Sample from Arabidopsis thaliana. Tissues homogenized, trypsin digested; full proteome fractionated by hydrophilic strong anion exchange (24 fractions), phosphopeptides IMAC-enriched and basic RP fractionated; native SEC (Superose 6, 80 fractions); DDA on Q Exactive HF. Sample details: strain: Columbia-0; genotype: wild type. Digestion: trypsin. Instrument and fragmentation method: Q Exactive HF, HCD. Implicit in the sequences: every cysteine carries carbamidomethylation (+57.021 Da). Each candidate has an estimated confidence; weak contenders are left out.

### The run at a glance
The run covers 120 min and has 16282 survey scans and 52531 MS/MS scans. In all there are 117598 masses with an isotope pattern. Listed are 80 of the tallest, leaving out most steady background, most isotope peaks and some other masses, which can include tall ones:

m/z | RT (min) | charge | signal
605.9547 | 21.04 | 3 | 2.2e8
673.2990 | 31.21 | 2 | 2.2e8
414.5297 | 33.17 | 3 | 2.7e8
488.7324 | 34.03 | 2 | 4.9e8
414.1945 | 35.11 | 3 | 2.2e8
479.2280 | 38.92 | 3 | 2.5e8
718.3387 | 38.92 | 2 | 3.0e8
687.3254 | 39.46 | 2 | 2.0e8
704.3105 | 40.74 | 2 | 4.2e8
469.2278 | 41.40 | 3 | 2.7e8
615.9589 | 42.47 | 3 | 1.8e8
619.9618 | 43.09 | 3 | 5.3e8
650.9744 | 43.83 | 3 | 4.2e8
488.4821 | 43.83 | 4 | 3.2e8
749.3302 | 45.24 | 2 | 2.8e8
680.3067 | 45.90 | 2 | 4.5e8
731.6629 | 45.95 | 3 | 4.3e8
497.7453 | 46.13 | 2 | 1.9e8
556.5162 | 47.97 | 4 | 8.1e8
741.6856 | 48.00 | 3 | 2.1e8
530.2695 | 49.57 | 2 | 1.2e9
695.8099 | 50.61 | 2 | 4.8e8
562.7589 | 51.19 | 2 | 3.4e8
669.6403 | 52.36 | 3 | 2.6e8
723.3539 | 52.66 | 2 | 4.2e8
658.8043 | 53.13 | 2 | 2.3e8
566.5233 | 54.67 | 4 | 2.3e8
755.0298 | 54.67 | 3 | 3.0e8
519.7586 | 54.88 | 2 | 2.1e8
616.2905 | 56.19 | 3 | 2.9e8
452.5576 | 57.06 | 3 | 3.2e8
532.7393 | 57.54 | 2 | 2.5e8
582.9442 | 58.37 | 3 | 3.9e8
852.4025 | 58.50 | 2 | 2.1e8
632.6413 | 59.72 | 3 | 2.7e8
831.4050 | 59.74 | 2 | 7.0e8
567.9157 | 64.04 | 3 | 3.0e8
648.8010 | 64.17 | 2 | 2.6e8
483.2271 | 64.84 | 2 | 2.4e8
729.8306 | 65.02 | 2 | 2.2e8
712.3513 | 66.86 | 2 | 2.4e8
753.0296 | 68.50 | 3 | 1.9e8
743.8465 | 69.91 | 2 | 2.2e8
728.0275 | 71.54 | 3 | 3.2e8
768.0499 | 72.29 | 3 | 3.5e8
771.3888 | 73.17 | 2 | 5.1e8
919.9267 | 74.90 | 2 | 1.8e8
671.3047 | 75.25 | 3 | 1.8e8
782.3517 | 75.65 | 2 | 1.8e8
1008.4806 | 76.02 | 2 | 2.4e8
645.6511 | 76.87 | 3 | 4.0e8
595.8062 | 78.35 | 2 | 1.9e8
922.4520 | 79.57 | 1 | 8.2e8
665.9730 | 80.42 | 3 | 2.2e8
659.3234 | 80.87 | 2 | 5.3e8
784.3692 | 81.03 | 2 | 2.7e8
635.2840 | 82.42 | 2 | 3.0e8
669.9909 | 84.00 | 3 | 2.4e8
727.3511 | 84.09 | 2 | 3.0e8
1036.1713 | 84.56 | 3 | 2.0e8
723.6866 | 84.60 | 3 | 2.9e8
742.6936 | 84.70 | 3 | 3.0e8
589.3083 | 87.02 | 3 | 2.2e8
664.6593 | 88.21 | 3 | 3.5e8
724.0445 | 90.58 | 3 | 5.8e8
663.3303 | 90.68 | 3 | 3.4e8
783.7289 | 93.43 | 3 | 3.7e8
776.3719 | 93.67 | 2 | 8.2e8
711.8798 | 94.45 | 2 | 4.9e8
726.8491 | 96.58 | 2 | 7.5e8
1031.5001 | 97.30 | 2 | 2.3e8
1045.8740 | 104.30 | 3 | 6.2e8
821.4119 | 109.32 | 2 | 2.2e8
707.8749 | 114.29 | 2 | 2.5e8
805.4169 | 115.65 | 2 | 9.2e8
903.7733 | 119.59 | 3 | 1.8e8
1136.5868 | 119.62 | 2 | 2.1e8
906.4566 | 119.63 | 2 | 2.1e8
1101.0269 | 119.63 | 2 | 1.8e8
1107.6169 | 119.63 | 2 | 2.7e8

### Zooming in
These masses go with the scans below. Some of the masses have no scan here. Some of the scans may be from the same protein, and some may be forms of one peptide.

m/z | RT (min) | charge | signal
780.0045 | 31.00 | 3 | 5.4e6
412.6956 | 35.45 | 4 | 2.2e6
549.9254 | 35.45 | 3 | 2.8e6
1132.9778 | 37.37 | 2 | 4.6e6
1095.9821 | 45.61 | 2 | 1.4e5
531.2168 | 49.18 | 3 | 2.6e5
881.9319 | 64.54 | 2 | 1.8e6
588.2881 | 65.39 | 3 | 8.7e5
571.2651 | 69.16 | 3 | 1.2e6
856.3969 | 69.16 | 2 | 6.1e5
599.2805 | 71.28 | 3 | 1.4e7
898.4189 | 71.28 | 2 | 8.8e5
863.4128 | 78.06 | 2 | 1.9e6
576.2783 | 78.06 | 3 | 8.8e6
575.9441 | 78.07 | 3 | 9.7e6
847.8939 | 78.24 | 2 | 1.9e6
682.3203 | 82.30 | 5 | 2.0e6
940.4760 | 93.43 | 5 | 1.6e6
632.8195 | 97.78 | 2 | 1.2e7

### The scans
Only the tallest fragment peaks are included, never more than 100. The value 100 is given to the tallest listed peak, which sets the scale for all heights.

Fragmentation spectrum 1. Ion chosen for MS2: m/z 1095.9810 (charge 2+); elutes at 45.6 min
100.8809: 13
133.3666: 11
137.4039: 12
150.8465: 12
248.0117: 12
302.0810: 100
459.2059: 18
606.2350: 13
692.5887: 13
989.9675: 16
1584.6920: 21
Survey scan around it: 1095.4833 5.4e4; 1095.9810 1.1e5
Peak annotations: 1584.6920 [y16] | 459.2059 [b4] | 606.2350 [b5 +M[+15.9949]]
Top hit: DTLEM[+15.9949]PQEGPGENGGSGEIEK at M+1 [low]
Source protein: Homeobox protein HAT3.1 (HAT3.1, Q04996), if the peptide is right

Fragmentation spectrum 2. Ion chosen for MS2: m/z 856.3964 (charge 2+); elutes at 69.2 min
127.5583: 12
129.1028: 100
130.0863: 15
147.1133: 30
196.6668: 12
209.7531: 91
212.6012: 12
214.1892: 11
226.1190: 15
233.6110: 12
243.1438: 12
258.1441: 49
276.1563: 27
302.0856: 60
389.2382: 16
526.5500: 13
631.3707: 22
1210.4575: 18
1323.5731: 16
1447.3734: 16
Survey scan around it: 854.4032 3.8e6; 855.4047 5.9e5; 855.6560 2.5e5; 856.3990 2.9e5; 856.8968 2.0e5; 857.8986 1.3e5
Peak annotations: 147.1133 [y1 +K] | 276.1563 [y2 +E] | 389.2382 [y3 +I] | 631.3707 [y5 +EL] | 243.1438 [b2 +KN] | 1210.4575 [b10] | 1323.5731 [b11 +L] | 129.1028 [y1-H2O] | 130.0863 [y1-NH3] | 258.1441 [y2-H2O] | 226.1190 [b2-NH3]
Top hit: KNYDENAMDELIEK [high]
Source protein: Lysine-specific histone demethylase 1 homolog 2 (LDL2, Q9LID0)

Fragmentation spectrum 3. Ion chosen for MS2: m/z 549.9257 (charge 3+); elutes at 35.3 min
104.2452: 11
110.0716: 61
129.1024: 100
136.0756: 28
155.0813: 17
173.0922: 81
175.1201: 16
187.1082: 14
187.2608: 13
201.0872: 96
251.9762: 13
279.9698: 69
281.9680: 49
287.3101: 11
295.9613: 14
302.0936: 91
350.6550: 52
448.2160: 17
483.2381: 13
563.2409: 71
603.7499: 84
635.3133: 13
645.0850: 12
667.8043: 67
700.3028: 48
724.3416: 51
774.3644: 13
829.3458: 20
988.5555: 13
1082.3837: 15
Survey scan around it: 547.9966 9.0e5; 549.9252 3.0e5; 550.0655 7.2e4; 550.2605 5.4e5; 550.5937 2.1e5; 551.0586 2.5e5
Peak annotations: 175.1201 [y1 +R] | 448.2160 [y4 +ESG] | 563.2409 [y5 +D] | 700.3028 [y6 +H] | 350.6550 [y6^2] | 829.3458 [y7 +E] | 603.7499 [y10^2 +DVY] | 667.8043 [y11^2 +K] | 724.3416 [y12^2 +I] | 201.0872 [b2 +AE] | 173.0922 [a2] | 110.0716 [H immonium] | 136.0756 [Y immonium]
Top hit: AEIKDVYEHDESGR [very high]
Source protein: Heat shock protein HSP20/alpha crystallin family (MNJ7.18, Q9FGJ8)

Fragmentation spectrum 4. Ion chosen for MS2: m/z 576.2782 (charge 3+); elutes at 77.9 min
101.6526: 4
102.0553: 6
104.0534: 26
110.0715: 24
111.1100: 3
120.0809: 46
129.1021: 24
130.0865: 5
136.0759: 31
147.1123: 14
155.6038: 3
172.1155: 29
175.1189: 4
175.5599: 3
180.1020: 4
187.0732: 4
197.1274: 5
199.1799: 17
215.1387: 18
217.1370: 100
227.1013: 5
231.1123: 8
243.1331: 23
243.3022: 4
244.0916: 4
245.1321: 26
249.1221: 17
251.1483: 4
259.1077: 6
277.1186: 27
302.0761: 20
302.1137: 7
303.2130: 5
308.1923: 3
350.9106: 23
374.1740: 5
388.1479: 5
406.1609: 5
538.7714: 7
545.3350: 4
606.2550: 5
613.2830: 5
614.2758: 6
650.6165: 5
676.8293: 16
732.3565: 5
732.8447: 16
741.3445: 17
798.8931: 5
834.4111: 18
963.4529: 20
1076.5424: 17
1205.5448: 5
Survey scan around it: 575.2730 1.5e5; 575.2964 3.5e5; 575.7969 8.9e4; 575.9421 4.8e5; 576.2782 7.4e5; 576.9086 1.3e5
Peak annotations: 147.1123 [y1 +K] | 303.2130 [y2 +R] | 545.3350 [y4 +EI] | 834.4111 [y6 +CE] | 963.4529 [y7 +E] | 1076.5424 [y8 +L] | 538.7714 [y8^2] | 676.8293 [y10^2 +FE] | 741.3445 [y11^2 +E] | 245.1321 [b2 +ML] | 374.1740 [b3 +E] | 129.1021 [y1-H2O] | 130.0865 [y1-NH3] | 732.8447 [y11-NH3^2] | 217.1370 [a2] | 215.1387 [int LE-CO] | 243.1331 [int LE] | 249.1221 [int EF-CO] | 259.1077 [int EF-H2O] | 277.1186 [int EF] | 388.1479 [int EFE-H2O] | 406.1609 [int EFE] | 102.0553 [E immonium] | 104.0534 [M immonium] | 120.0809 [F immonium]
Top hit: MLEFELECEEIRK at M+1 [very high]
Source protein: Protein CROWDED NUCLEI 2 (CRWN2, Q9SAF6)

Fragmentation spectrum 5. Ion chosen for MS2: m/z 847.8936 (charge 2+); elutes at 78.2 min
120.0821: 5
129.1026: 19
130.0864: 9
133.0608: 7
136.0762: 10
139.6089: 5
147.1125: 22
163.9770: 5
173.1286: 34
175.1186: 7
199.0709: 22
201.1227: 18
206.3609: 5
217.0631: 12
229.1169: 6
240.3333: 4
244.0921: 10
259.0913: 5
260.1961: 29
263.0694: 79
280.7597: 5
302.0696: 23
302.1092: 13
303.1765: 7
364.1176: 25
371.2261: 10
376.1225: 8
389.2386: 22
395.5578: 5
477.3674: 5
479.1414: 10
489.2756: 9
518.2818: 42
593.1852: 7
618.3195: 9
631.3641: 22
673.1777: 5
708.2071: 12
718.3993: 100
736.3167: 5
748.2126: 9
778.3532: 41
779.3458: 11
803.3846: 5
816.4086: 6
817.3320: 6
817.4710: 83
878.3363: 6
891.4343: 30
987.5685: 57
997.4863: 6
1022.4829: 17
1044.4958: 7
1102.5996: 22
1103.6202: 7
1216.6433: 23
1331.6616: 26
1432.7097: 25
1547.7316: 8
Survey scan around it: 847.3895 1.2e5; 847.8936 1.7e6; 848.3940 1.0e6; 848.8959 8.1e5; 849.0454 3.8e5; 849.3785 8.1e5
Peak annotations: 147.1125 [y1 +K] | 260.1961 [y2 +L] | 389.2386 [y3 +E] | 518.2818 [y4 +E] | 631.3641 [y5 +I] | 718.3993 [y6 +S] | 817.4710 [y7 +V] | 987.5685 [y9 +GI] | 1102.5996 [y10 +D] | 1216.6433 [y11 +N] | 1331.6616 [y12 +D] | 1432.7097 [y13 +T] | 1547.7316 [y14 +D] | 263.0694 [b2 +M[+15.9949]D] | 364.1176 [b3 +T] | 479.1414 [b4 +D] | 593.1852 [b5 +N] | 708.2071 [b6 +D] | 129.1026 [y1-H2O] | 130.0864 [y1-NH3] | 371.2261 [y3-H2O] | 199.0709 [b2-CH4SO] | 748.2126 [b7-NH3] | 173.1286 [int SI-CO] | 201.1227 [int SI] | 259.0913 [int EE]
Top hit: M[+15.9949]DTDNDGIVSIEELK [very high]
Source protein: Calcium-dependent protein kinase 13 (CPK13, Q8W4I7)

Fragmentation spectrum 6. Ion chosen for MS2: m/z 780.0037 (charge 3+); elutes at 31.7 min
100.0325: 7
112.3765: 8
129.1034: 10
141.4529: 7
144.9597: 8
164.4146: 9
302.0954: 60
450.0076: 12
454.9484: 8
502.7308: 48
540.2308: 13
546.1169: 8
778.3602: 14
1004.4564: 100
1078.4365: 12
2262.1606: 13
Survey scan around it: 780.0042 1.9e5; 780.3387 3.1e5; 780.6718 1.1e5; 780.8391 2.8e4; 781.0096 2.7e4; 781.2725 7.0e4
Peak annotations: 778.3602 [y7] | 1004.4564 [y9 +PE] | 502.7308 [y9^2] | 1078.4365 [b9] | 129.1034 [y1-H2O]
Top hit: CSEKIDESEAGQPENSTEAEK [low]
Source protein: PHD finger protein-like protein (PFP, C0SVJ2), if the peptide is right

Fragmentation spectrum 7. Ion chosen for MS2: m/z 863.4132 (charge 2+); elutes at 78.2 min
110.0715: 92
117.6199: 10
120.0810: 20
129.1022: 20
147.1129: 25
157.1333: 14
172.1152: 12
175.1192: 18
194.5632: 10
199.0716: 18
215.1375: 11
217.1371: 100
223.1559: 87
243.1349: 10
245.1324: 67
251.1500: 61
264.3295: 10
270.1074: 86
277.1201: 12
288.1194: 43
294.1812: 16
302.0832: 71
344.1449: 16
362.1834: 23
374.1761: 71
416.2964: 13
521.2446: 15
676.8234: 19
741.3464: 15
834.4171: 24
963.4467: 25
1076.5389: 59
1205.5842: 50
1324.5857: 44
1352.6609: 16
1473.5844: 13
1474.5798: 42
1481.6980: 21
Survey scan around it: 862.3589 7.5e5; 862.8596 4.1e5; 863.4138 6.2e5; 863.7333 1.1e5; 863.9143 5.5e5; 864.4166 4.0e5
Peak annotations: 147.1129 [y1 +K] | 416.2964 [y3 +IR] | 834.4171 [y6 +CEE] | 963.4467 [y7 +E] | 1076.5389 [y8 +L] | 1205.5842 [y9 +E] | 1352.6609 [y10 +F] | 676.8234 [y10^2] | 1481.6980 [y11 +E] | 741.3464 [y11^2] | 245.1324 [b2 +ML] | 374.1761 [b3 +E] | 521.2446 [b4 +F] | 129.1022 [y1-H2O] | 217.1371 [a2] | 215.1375 [int LE-CO] | 243.1349 [int LE] | 277.1201 [int EF] | 120.0810 [F immonium]
Top hit: MLEFELECEEIRK [very high]
Source protein: Protein CROWDED NUCLEI 2 (CRWN2, Q9SAF6)

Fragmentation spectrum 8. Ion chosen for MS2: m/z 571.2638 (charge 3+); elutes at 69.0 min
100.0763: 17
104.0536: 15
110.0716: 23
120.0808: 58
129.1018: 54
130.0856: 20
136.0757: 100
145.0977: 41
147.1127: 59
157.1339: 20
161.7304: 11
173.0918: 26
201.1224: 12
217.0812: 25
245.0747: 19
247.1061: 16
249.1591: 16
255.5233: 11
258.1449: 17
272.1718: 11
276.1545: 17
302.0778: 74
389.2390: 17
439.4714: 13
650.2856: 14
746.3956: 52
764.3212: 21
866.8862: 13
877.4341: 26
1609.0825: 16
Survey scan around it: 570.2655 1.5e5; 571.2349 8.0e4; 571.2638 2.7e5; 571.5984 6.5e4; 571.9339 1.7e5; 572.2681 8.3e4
Same neutral mass as scan 2, in a different charge state and at about the same time. Recurring here: scan 2's y1, y2 and y3.
Peak annotations: 147.1127 [y1 +K] | 276.1545 [y2 +E] | 389.2390 [y3 +I] | 746.3956 [y6 +DEL] | 877.4341 [y7 +M] | 764.3212 [b6] | 129.1018 [y1-H2O] | 130.0856 [y1-NH3] | 258.1449 [y2-H2O] | 217.0812 [int DE-CO] | 245.0747 [int DE] | 104.0536 [M immonium] | 136.0757 [Y immonium]
Top hit: KNYDENAMDELIEK [very high]
Source protein: Lysine-specific histone demethylase 1 homolog 2 (LDL2, Q9LID0)

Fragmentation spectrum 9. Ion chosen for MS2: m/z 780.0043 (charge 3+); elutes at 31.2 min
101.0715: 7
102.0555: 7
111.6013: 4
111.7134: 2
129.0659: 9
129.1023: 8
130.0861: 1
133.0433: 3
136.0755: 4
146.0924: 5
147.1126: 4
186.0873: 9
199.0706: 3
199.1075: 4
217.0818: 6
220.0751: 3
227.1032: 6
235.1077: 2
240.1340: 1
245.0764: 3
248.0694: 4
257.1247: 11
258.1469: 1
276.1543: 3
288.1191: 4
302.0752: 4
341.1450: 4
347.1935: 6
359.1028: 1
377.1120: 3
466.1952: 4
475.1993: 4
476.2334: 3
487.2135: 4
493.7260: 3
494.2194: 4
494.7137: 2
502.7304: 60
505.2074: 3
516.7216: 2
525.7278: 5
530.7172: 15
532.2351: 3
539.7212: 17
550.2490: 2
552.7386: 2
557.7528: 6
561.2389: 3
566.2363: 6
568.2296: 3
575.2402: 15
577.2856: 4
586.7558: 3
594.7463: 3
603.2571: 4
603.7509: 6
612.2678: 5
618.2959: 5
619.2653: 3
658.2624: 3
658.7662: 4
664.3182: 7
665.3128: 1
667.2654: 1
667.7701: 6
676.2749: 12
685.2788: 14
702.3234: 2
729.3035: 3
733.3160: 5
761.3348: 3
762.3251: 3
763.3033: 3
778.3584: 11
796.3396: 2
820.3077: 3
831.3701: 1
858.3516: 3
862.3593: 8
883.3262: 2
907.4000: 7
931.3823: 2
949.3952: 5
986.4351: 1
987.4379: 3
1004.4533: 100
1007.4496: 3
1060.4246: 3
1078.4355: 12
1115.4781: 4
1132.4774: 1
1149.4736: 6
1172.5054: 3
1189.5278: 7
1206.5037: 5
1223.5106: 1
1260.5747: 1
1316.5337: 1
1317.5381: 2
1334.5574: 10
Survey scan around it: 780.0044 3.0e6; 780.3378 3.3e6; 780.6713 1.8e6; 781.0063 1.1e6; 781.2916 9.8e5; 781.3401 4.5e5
Peak annotations: 147.1126 [y1 +K] | 276.1543 [y2 +E] | 347.1935 [y3 +A] | 476.2334 [y4 +E] | 577.2856 [y5 +T] | 664.3182 [y6 +S] | 778.3584 [y7 +N] | 907.4000 [y8 +E] | 1004.4533 [y9 +P] | 502.7304 [y9^2] | 1189.5278 [y11 +GQ] | 1260.5747 [y12 +A] | 248.0694 [b2 +CS] | 377.1120 [b3 +E] | 505.2074 [b4 +K] | 618.2959 [b5 +I] | 733.3160 [b6 +D] | 862.3593 [b7 +E] | 949.3952 [b8 +S] | 475.1993 [b8^2] | 1078.4355 [b9 +E] | 539.7212 [b9^2] | 1149.4736 [b10 +A] | 575.2402 [b10^2] | 1206.5037 [b11 +G] | 603.7509 [b11^2] | 1334.5574 [b12 +Q] | 667.7701 [b12^2] | 129.1023 [y1-H2O] | 130.0861 [y1-NH3] | 258.1469 [y2-H2O] | 761.3348 [y7-NH3] | 986.4351 [y9-H2O] | 987.4379 [y9-NH3] | 493.7260 [y9-H2O^2] | 494.2194 [y9-NH3^2] | 1115.4781 [y10-NH3] | 557.7528 [y10-H2O^2] | 1172.5054 [y11-NH3] | 586.7558 [y11-NH3^2] | 359.1028 [b3-H2O] | 931.3823 [b8-H2O] | 466.1952 [b8-H2O^2] | 1060.4246 [b9-H2O] | 530.7172 [b9-H2O^2] | 566.2363 [b10-H2O^2] | 594.7463 [b11-H2O^2] | 1316.5337 [b12-H2O] | 1317.5381 [b12-NH3] | 658.7662 [b12-H2O^2] | 133.0433 [a1] | 220.0751 [a2] | 129.0659 [int AG] | 186.0873 [int GQ] | 199.0706 [int SE-H2O] | 199.1075 [int PE-CO] | 217.0818 [int SE] | 227.1032 [int PE] | 245.0764 [int DE] | 257.1247 [int AGQ] | 288.1191 [int SEA] | 341.1450 [int PEN] | 101.0715 [Q immonium] | 102.0555 [E immonium]
Top hit: CSEKIDESEAGQPENSTEAEK [very high]
Source protein: PHD finger protein-like protein (PFP, C0SVJ2)

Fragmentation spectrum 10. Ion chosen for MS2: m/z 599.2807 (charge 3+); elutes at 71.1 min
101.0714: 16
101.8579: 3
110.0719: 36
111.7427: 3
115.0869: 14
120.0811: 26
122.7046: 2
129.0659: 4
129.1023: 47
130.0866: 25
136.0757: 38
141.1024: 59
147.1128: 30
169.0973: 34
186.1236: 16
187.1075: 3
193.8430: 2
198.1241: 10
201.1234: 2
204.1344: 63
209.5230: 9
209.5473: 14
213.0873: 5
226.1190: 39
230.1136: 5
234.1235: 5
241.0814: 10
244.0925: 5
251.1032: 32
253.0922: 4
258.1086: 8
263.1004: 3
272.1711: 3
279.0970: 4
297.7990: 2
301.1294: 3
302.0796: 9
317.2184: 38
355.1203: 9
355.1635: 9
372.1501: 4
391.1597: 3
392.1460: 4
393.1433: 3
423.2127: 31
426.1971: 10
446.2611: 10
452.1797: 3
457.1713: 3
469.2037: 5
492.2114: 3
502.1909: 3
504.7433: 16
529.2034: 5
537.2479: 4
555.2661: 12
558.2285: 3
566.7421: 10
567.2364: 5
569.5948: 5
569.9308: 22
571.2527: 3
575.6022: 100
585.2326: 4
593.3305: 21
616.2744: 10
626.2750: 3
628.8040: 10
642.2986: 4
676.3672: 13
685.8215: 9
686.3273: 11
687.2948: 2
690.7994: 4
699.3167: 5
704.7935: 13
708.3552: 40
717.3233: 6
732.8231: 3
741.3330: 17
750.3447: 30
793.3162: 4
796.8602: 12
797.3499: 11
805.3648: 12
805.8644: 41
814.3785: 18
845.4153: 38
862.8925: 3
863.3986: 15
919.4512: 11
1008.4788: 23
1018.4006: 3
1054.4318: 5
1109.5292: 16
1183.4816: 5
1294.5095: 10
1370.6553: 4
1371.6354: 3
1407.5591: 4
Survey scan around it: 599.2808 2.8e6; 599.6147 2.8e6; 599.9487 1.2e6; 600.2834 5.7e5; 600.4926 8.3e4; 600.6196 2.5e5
Peak annotations: 147.1128 [y1 +K] | 204.1344 [y2 +G] | 317.2184 [y3 +L] | 446.2611 [y4 +E] | 593.3305 [y5 +F] | 708.3552 [y6 +D] | 845.4153 [y7 +H] | 423.2127 [y7^2] | 1008.4788 [y8 +Y] | 504.7433 [y8^2] | 1109.5292 [y9 +T] | 555.2661 [y9^2] | 628.8040 [y10^2 +F] | 685.8215 [y11^2 +N] | 750.3447 [y12^2 +E] | 814.3785 [y13^2 +Q] | 862.8925 [y14^2 +P] | 575.6022 [y14^3] | 169.0973 [b2 +AP] | 426.1971 [b4 +QE] | 796.8602 [b13^2] | 129.1023 [y1-H2O] | 130.0866 [y1-NH3] | 186.1236 [y2-H2O] | 187.1075 [y2-NH3] | 741.3330 [y12-H2O^2] | 805.3648 [y13-H2O^2] | 805.8644 [y13-NH3^2] | 141.1024 [a2] | 198.1241 [int PQ-CO] | 226.1190 [int PQ] | 230.1136 [int QE-CO] | 244.0925 [int EN] | 253.0922 [int HD] | 258.1086 [int QE] | 263.1004 [int DF] | 301.1294 [int YH] | 355.1635 [int PQE] | 372.1501 [int QEN] | 391.1597 [int ENF] | 392.1460 [int DFE] | 469.2037 [int PQEN] | 492.2114 [int ENFT] | 529.2034 [int HDFE] | 616.2744 [int PQENF] | 717.3233 [int PQENFT] | 101.0714 [Q immonium] | 110.0719 [H immonium] | 120.0811 [F immonium] | 136.0757 [Y immonium] | 686.3273 [y11^2 13C]
Top hit: APQENFTYHDFELGK [very high]
Source protein: 3-phosphoinositide-dependent protein kinase 2 (PDPK2, Q4V3C8)

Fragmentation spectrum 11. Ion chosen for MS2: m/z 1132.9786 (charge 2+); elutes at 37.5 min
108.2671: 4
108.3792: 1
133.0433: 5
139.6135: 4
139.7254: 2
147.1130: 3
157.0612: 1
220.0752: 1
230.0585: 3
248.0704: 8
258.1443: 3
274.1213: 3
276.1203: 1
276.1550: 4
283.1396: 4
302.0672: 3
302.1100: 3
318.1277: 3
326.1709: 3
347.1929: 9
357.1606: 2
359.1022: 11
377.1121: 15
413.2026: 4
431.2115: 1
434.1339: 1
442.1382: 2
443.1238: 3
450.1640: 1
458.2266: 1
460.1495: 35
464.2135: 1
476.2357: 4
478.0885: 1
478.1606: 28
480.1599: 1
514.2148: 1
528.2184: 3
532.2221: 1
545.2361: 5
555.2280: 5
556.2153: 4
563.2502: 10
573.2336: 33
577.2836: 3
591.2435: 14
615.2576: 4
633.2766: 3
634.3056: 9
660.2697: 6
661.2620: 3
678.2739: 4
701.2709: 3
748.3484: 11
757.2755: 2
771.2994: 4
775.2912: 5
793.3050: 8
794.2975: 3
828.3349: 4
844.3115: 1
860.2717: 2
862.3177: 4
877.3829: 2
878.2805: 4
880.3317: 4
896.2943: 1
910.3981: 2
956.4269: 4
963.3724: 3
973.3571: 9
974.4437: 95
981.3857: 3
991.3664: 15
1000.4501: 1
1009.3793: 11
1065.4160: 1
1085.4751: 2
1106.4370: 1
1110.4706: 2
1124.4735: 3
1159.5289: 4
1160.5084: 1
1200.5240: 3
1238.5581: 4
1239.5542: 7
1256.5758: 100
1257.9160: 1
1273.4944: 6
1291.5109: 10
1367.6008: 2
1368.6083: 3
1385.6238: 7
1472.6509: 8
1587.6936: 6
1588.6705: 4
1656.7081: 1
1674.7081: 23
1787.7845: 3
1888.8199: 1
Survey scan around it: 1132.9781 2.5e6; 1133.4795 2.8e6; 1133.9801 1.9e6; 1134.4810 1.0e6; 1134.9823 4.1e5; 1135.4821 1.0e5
Peak annotations: 147.1130 [y1 +K] | 276.1550 [y2 +E] | 347.1929 [y3 +A] | 476.2357 [y4 +E] | 577.2836 [y5 +T] | 634.3056 [y6 +G] | 748.3484 [y7 +N] | 877.3829 [y8 +E] | 974.4437 [y9 +P] | 1159.5289 [y11 +GQ] | 1256.5758 [y12 +P] | 1385.6238 [y13 +E] | 1472.6509 [y14 +S] | 1674.7081 [y16 +SD] | 1787.7845 [y17 +I] | 248.0704 [b2 +CS] | 377.1121 [b3 +E] | 478.1606 [b4 +T] | 591.2435 [b5 +I] | 678.2739 [b6 +S] | 793.3050 [b7 +D] | 880.3317 [b8 +S] | 1009.3793 [b9 +E] | 1106.4370 [b10 +P] | 1291.5109 [b12 +GQ] | 258.1443 [y2-H2O] | 458.2266 [y4-H2O] | 956.4269 [y9-H2O] | 1085.4751 [y10-NH3] | 1238.5581 [y12-H2O] | 1239.5542 [y12-NH3] | 1367.6008 [y13-H2O] | 1656.7081 [y16-H2O] | 1000.4501 [y19-H2O^2] | 230.0585 [b2-H2O] | 359.1022 [b3-H2O] | 460.1495 [b4-H2O] | 573.2336 [b5-H2O] | 660.2697 [b6-H2O] | 775.2912 [b7-H2O] | 862.3177 [b8-H2O] | 991.3664 [b9-H2O] | 1273.4944 [b12-H2O] | 133.0433 [a1] | 220.0752 [a2] | 450.1640 [a4] | 563.2502 [a5] | 981.3857 [a9] | 1124.4735 [p-NH3^2] | 283.1396 [int PGQ] | 318.1277 [int SET] | 431.2115 [int SETI]
Top hit: CSETISDSEPGQPENGTEAEK [very high]
Source protein: PHD finger protein-like protein (PFP, C0SVJ2)

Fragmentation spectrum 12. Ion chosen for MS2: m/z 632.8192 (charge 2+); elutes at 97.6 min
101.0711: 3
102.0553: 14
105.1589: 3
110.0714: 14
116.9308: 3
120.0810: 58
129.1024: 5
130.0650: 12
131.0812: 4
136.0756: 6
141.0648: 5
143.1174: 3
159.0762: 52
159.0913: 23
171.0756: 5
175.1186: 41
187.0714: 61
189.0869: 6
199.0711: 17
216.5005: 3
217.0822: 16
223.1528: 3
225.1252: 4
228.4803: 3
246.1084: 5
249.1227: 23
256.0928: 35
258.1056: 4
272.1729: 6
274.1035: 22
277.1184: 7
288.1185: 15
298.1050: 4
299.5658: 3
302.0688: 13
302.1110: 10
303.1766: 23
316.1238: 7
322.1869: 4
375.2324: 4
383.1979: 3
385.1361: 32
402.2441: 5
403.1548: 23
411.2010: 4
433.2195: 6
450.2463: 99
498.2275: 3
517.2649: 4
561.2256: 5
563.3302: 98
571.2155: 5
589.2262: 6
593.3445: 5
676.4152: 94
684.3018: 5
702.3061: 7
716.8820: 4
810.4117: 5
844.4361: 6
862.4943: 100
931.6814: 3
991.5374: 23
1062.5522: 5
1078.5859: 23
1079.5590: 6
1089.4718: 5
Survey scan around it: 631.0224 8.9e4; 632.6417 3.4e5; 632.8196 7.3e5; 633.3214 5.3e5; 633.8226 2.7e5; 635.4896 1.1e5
Peak annotations: 175.1186 [y1 +R] | 303.1766 [y2 +Q] | 450.2463 [y3 +F] | 563.3302 [y4 +I] | 676.4152 [y5 +L] | 862.4943 [y6 +W] | 991.5374 [y7 +E] | 187.0714 [b2 +DA] | 274.1035 [b3 +S] | 589.2262 [b5 +EW] | 702.3061 [b6 +L] | 433.2195 [y3-NH3] | 256.0928 [b3-H2O] | 385.1361 [b4-H2O] | 571.2155 [b5-H2O] | 684.3018 [b6-H2O] | 159.0762 [a2] | 246.1084 [a3] | 189.0869 [int SE-CO] | 199.0711 [int SE-H2O] | 217.0822 [int SE] | 288.1185 [int ASE] | 101.0711 [Q immonium] | 102.0553 [E immonium] | 120.0810 [F immonium] | 159.0913 [W immonium]
Top hit: DASEWLIFQR [very high]
Source protein: 3-phosphoinositide-dependent protein kinase 2 (PDPK2, Q4V3C8) (or a close relative)

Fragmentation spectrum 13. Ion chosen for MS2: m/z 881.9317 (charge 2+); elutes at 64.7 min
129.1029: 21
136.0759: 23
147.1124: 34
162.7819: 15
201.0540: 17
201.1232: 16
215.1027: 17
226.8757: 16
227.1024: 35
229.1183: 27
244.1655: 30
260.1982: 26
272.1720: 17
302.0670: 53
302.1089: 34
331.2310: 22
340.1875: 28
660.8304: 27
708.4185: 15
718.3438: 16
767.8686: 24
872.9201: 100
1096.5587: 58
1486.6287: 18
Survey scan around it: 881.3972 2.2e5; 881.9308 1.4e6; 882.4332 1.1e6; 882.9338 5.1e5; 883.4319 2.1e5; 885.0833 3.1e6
Peak annotations: 147.1124 [y1 +K] | 260.1982 [y2 +L] | 331.2310 [y3 +A] | 708.4185 [y6 +IYT] | 1096.5587 [y10] | 660.8304 [y12^2 +SH] | 718.3438 [y13^2 +D] | 767.8686 [y14^2 +V] | 229.1183 [b2 +EV] | 129.1029 [y1-H2O] | 201.1232 [a2] | 872.9201 [p-H2O^2] | 215.1027 [int VD] | 136.0759 [Y immonium]
Top hit: EVVDSHSDADIYTALK [very high]
Source protein: GBF-interacting protein 1 N-terminal domain-containing protein (Q9LVK1)

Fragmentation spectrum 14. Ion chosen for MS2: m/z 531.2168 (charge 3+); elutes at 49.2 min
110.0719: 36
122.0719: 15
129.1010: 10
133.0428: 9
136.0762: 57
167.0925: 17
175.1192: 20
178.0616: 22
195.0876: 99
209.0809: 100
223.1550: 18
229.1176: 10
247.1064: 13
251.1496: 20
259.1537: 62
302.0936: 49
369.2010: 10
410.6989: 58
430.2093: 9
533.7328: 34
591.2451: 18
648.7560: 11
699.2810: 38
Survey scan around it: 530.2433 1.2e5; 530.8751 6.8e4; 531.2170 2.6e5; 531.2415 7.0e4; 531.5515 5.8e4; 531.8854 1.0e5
Peak annotations: 175.1192 [y1 +R] | 259.1537 [y3^2 +WR] | 410.6989 [y6^2 +MGD] | 533.7328 [y8^2 +MD] | 591.2451 [y9^2 +D] | 648.7560 [y10^2 +D] | 699.2810 [y11^2 +T] | 195.0876 [b2 +GH] | 167.0925 [a2] | 110.0719 [H immonium]
Top hit: GHTDDMDMGDWRR [very high]
Source protein: Protein CROWDED NUCLEI 2 (CRWN2, Q9SAF6)

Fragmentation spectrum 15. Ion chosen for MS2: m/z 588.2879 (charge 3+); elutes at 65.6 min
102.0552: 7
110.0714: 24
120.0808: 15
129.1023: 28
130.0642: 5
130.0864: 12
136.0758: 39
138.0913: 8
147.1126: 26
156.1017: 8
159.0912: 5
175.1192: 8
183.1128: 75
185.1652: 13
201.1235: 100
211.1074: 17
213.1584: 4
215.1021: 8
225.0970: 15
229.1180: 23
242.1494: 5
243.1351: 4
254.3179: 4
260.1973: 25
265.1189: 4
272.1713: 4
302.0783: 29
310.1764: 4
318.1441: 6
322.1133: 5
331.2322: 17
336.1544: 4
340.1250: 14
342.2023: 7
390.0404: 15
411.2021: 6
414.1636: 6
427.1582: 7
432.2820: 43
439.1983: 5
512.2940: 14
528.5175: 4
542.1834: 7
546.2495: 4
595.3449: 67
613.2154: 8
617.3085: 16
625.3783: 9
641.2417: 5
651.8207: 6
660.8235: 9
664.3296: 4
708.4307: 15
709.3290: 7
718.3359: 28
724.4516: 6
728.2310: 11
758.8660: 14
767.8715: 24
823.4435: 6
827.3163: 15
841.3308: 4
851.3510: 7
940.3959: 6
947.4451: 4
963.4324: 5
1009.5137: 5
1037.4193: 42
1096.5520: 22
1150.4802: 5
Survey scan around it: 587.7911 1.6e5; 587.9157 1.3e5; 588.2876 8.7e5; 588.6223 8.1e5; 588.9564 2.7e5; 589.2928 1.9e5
Same neutral mass as scan 13, at another charge. The peaks in common include that scan's y1, y2, y3, y6, y10, y12^2, y13^2 and y14^2.
Peak annotations: 147.1126 [y1 +K] | 260.1973 [y2 +L] | 331.2322 [y3 +A] | 432.2820 [y4 +T] | 595.3449 [y5 +Y] | 708.4307 [y6 +I] | 823.4435 [y7 +D] | 1009.5137 [y9 +DA] | 1096.5520 [y10 +S] | 617.3085 [y11^2 +H] | 660.8235 [y12^2 +S] | 718.3359 [y13^2 +D] | 767.8715 [y14^2 +V] | 229.1180 [b2 +EV] | 940.3959 [b9] | 129.1023 [y1-H2O] | 130.0864 [y1-NH3] | 651.8207 [y12-H2O^2] | 709.3290 [y13-H2O^2] | 758.8660 [y14-H2O^2] | 211.1074 [b2-H2O] | 310.1764 [b3-H2O] | 851.3510 [b8-H2O] | 1037.4193 [b10-H2O] | 102.0552 [a1] | 201.1235 [a2] | 215.1021 [int VD] | 225.0970 [int SH] | 265.1189 [int YT] | 318.1441 [int YTA-H2O] | 322.1133 [int DSH-H2O] | 336.1544 [int YTA] | 340.1250 [int DSH] | 427.1582 [int DSHS] | 110.0714 [H immonium] | 136.0758 [Y immonium]
Top hit: EVVDSHSDADIYTALK [very high]
Source protein: GBF-interacting protein 1 N-terminal domain-containing protein (Q9LVK1)

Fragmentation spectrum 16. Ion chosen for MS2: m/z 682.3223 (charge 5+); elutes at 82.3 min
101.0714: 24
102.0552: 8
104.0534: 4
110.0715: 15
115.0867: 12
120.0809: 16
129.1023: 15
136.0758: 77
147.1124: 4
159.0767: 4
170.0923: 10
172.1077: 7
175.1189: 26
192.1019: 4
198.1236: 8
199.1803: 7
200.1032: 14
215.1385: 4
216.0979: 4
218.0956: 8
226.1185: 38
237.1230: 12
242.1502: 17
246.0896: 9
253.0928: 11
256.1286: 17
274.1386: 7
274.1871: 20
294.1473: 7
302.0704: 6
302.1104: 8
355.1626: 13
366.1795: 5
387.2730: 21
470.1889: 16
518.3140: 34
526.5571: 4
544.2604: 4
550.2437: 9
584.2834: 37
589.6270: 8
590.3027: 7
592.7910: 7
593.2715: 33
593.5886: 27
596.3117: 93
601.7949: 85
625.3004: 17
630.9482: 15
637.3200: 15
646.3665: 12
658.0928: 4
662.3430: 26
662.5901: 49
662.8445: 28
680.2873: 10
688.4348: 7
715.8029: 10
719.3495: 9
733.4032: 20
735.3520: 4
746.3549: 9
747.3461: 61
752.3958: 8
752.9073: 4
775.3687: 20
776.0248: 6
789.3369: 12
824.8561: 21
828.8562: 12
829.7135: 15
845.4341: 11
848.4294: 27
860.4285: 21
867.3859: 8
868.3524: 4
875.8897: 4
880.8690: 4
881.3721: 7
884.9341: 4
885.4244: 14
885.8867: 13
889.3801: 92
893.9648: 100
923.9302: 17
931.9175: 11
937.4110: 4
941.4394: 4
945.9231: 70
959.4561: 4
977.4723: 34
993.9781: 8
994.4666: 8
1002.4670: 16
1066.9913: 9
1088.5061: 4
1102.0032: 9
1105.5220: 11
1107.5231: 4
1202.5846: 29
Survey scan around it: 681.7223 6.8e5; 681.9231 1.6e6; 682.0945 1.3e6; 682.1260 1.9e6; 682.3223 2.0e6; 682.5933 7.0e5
Peak annotations: 175.1189 [y1 +R] | 274.1871 [y2 +V] | 387.2730 [y3 +I] | 518.3140 [y4 +M] | 646.3665 [y5 +Q] | 733.4032 [y6 +S] | 848.4294 [y7 +D] | 977.4723 [y8 +E] | 1105.5220 [y9 +Q] | 1202.5846 [y10 +P] | 601.7949 [y10^2] | 637.3200 [y11^2 +A] | 246.0896 [b2 +NM] | 868.3524 [b7] | 680.2873 [b11^2] | 715.8029 [b12^2 +A] | 789.3369 [b13^2 +F] | 526.5571 [b13^3] | 824.8561 [b14^2 +A] | 550.2437 [b14^3] | 889.3801 [b15^2 +E] | 945.9231 [b16^2 +L] | 630.9482 [b16^3] | 1002.4670 [b17^2 +L] | 1102.0032 [b19^2 +QA] | 959.4561 [y8-H2O] | 1088.5061 [y9-NH3] | 544.2604 [y9-H2O^2] | 592.7910 [y10-H2O^2] | 880.8690 [b15-NH3^2] | 937.4110 [b16-NH3^2] | 218.0956 [a2] | 172.1077 [int QA-CO] | 198.1236 [int QP-CO] | 200.1032 [int QA] | 216.0979 [int SQ] | 226.1185 [int QP] | 242.1502 [int LQ] | 355.1626 [int QPE] | 470.1889 [int PQED] | 101.0714 [Q immonium] | 102.0552 [E immonium] | 104.0534 [M immonium] | 110.0715 [H immonium] | 120.0809 [F immonium] | 136.0758 [Y immonium] | 881.3721 [b15-NH3^2 13C]
Top hit: NMGYHHQPEHQAFAELLQAPQEDSQMIVR at M+3 [low]; NMGYHHQPEHQAFAELLQ[+0.9840]APQEDSQMIVR at M+2 [low]
Source protein: Protein transport protein SEC23 E (SEC23E, Q9LUG1)

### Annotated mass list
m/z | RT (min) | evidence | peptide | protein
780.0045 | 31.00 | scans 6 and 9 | CSEKIDESEAGQPENSTEAEK | PFP
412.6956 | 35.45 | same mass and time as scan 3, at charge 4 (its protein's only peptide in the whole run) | AEIKDVYEHDESGR | MNJ7.18 (rests on one peptide)
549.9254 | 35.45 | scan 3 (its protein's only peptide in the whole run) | AEIKDVYEHDESGR | MNJ7.18 (rests on one peptide)
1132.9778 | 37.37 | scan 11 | CSETISDSEPGQPENGTEAEK | PFP
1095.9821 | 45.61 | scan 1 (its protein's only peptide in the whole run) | DTLEM[+15.9949]PQEGPGENGGSGEIEK at M+1 (uncertain) | HAT3.1, if the peptide is right (rests on one peptide)
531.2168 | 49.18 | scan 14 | GHTDDMDMGDWRR | CRWN2
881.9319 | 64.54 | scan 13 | EVVDSHSDADIYTALK | GBF-interacting protein 1 N-terminal domain-containing protein (Q9LVK1)
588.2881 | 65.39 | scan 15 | EVVDSHSDADIYTALK | GBF-interacting protein 1 N-terminal domain-containing protein (Q9LVK1)
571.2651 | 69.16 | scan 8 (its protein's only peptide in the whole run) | KNYDENAMDELIEK | LDL2 (rests on one peptide)
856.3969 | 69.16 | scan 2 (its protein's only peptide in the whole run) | KNYDENAMDELIEK | LDL2 (rests on one peptide)
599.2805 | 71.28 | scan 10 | APQENFTYHDFELGK | PDPK2
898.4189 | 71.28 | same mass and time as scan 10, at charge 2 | APQENFTYHDFELGK | PDPK2
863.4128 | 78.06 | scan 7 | MLEFELECEEIRK | CRWN2
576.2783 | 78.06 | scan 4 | MLEFELECEEIRK at M+1 | CRWN2
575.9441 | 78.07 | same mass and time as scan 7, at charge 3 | MLEFELECEEIRK | CRWN2
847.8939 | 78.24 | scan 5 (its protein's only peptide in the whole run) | M[+15.9949]DTDNDGIVSIEELK | CPK13 (rests on one peptide)
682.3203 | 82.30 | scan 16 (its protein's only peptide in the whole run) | NMGYHHQPEHQAFAELLQAPQEDSQMIVR at M+3 (uncertain) | SEC23E (rests on one peptide)
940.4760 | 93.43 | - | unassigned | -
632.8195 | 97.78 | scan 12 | DASEWLIFQR | PDPK2 (or a close relative)

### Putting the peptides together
- Scans 4, 7 and 14: 2 peptides of Protein CROWDED NUCLEI 2 (CRWN2, Q9SAF6). These scans cover residues 53-65 and 386-398 of its 1128 residues.
- Scans 9 and 11: 2 peptides of PHD finger protein-like protein (PFP, C0SVJ2). These scans cover residues 252-272 and 278-298 of its 452 residues. Scan 6 may belong here too.
- Scans 10 and 12: 2 peptides of 3-phosphoinositide-dependent protein kinase 2 (PDPK2, Q4V3C8). These scans cover residues 35-49 and 255-264 of its 486 residues. 1 of the peptides could also come from a close relative.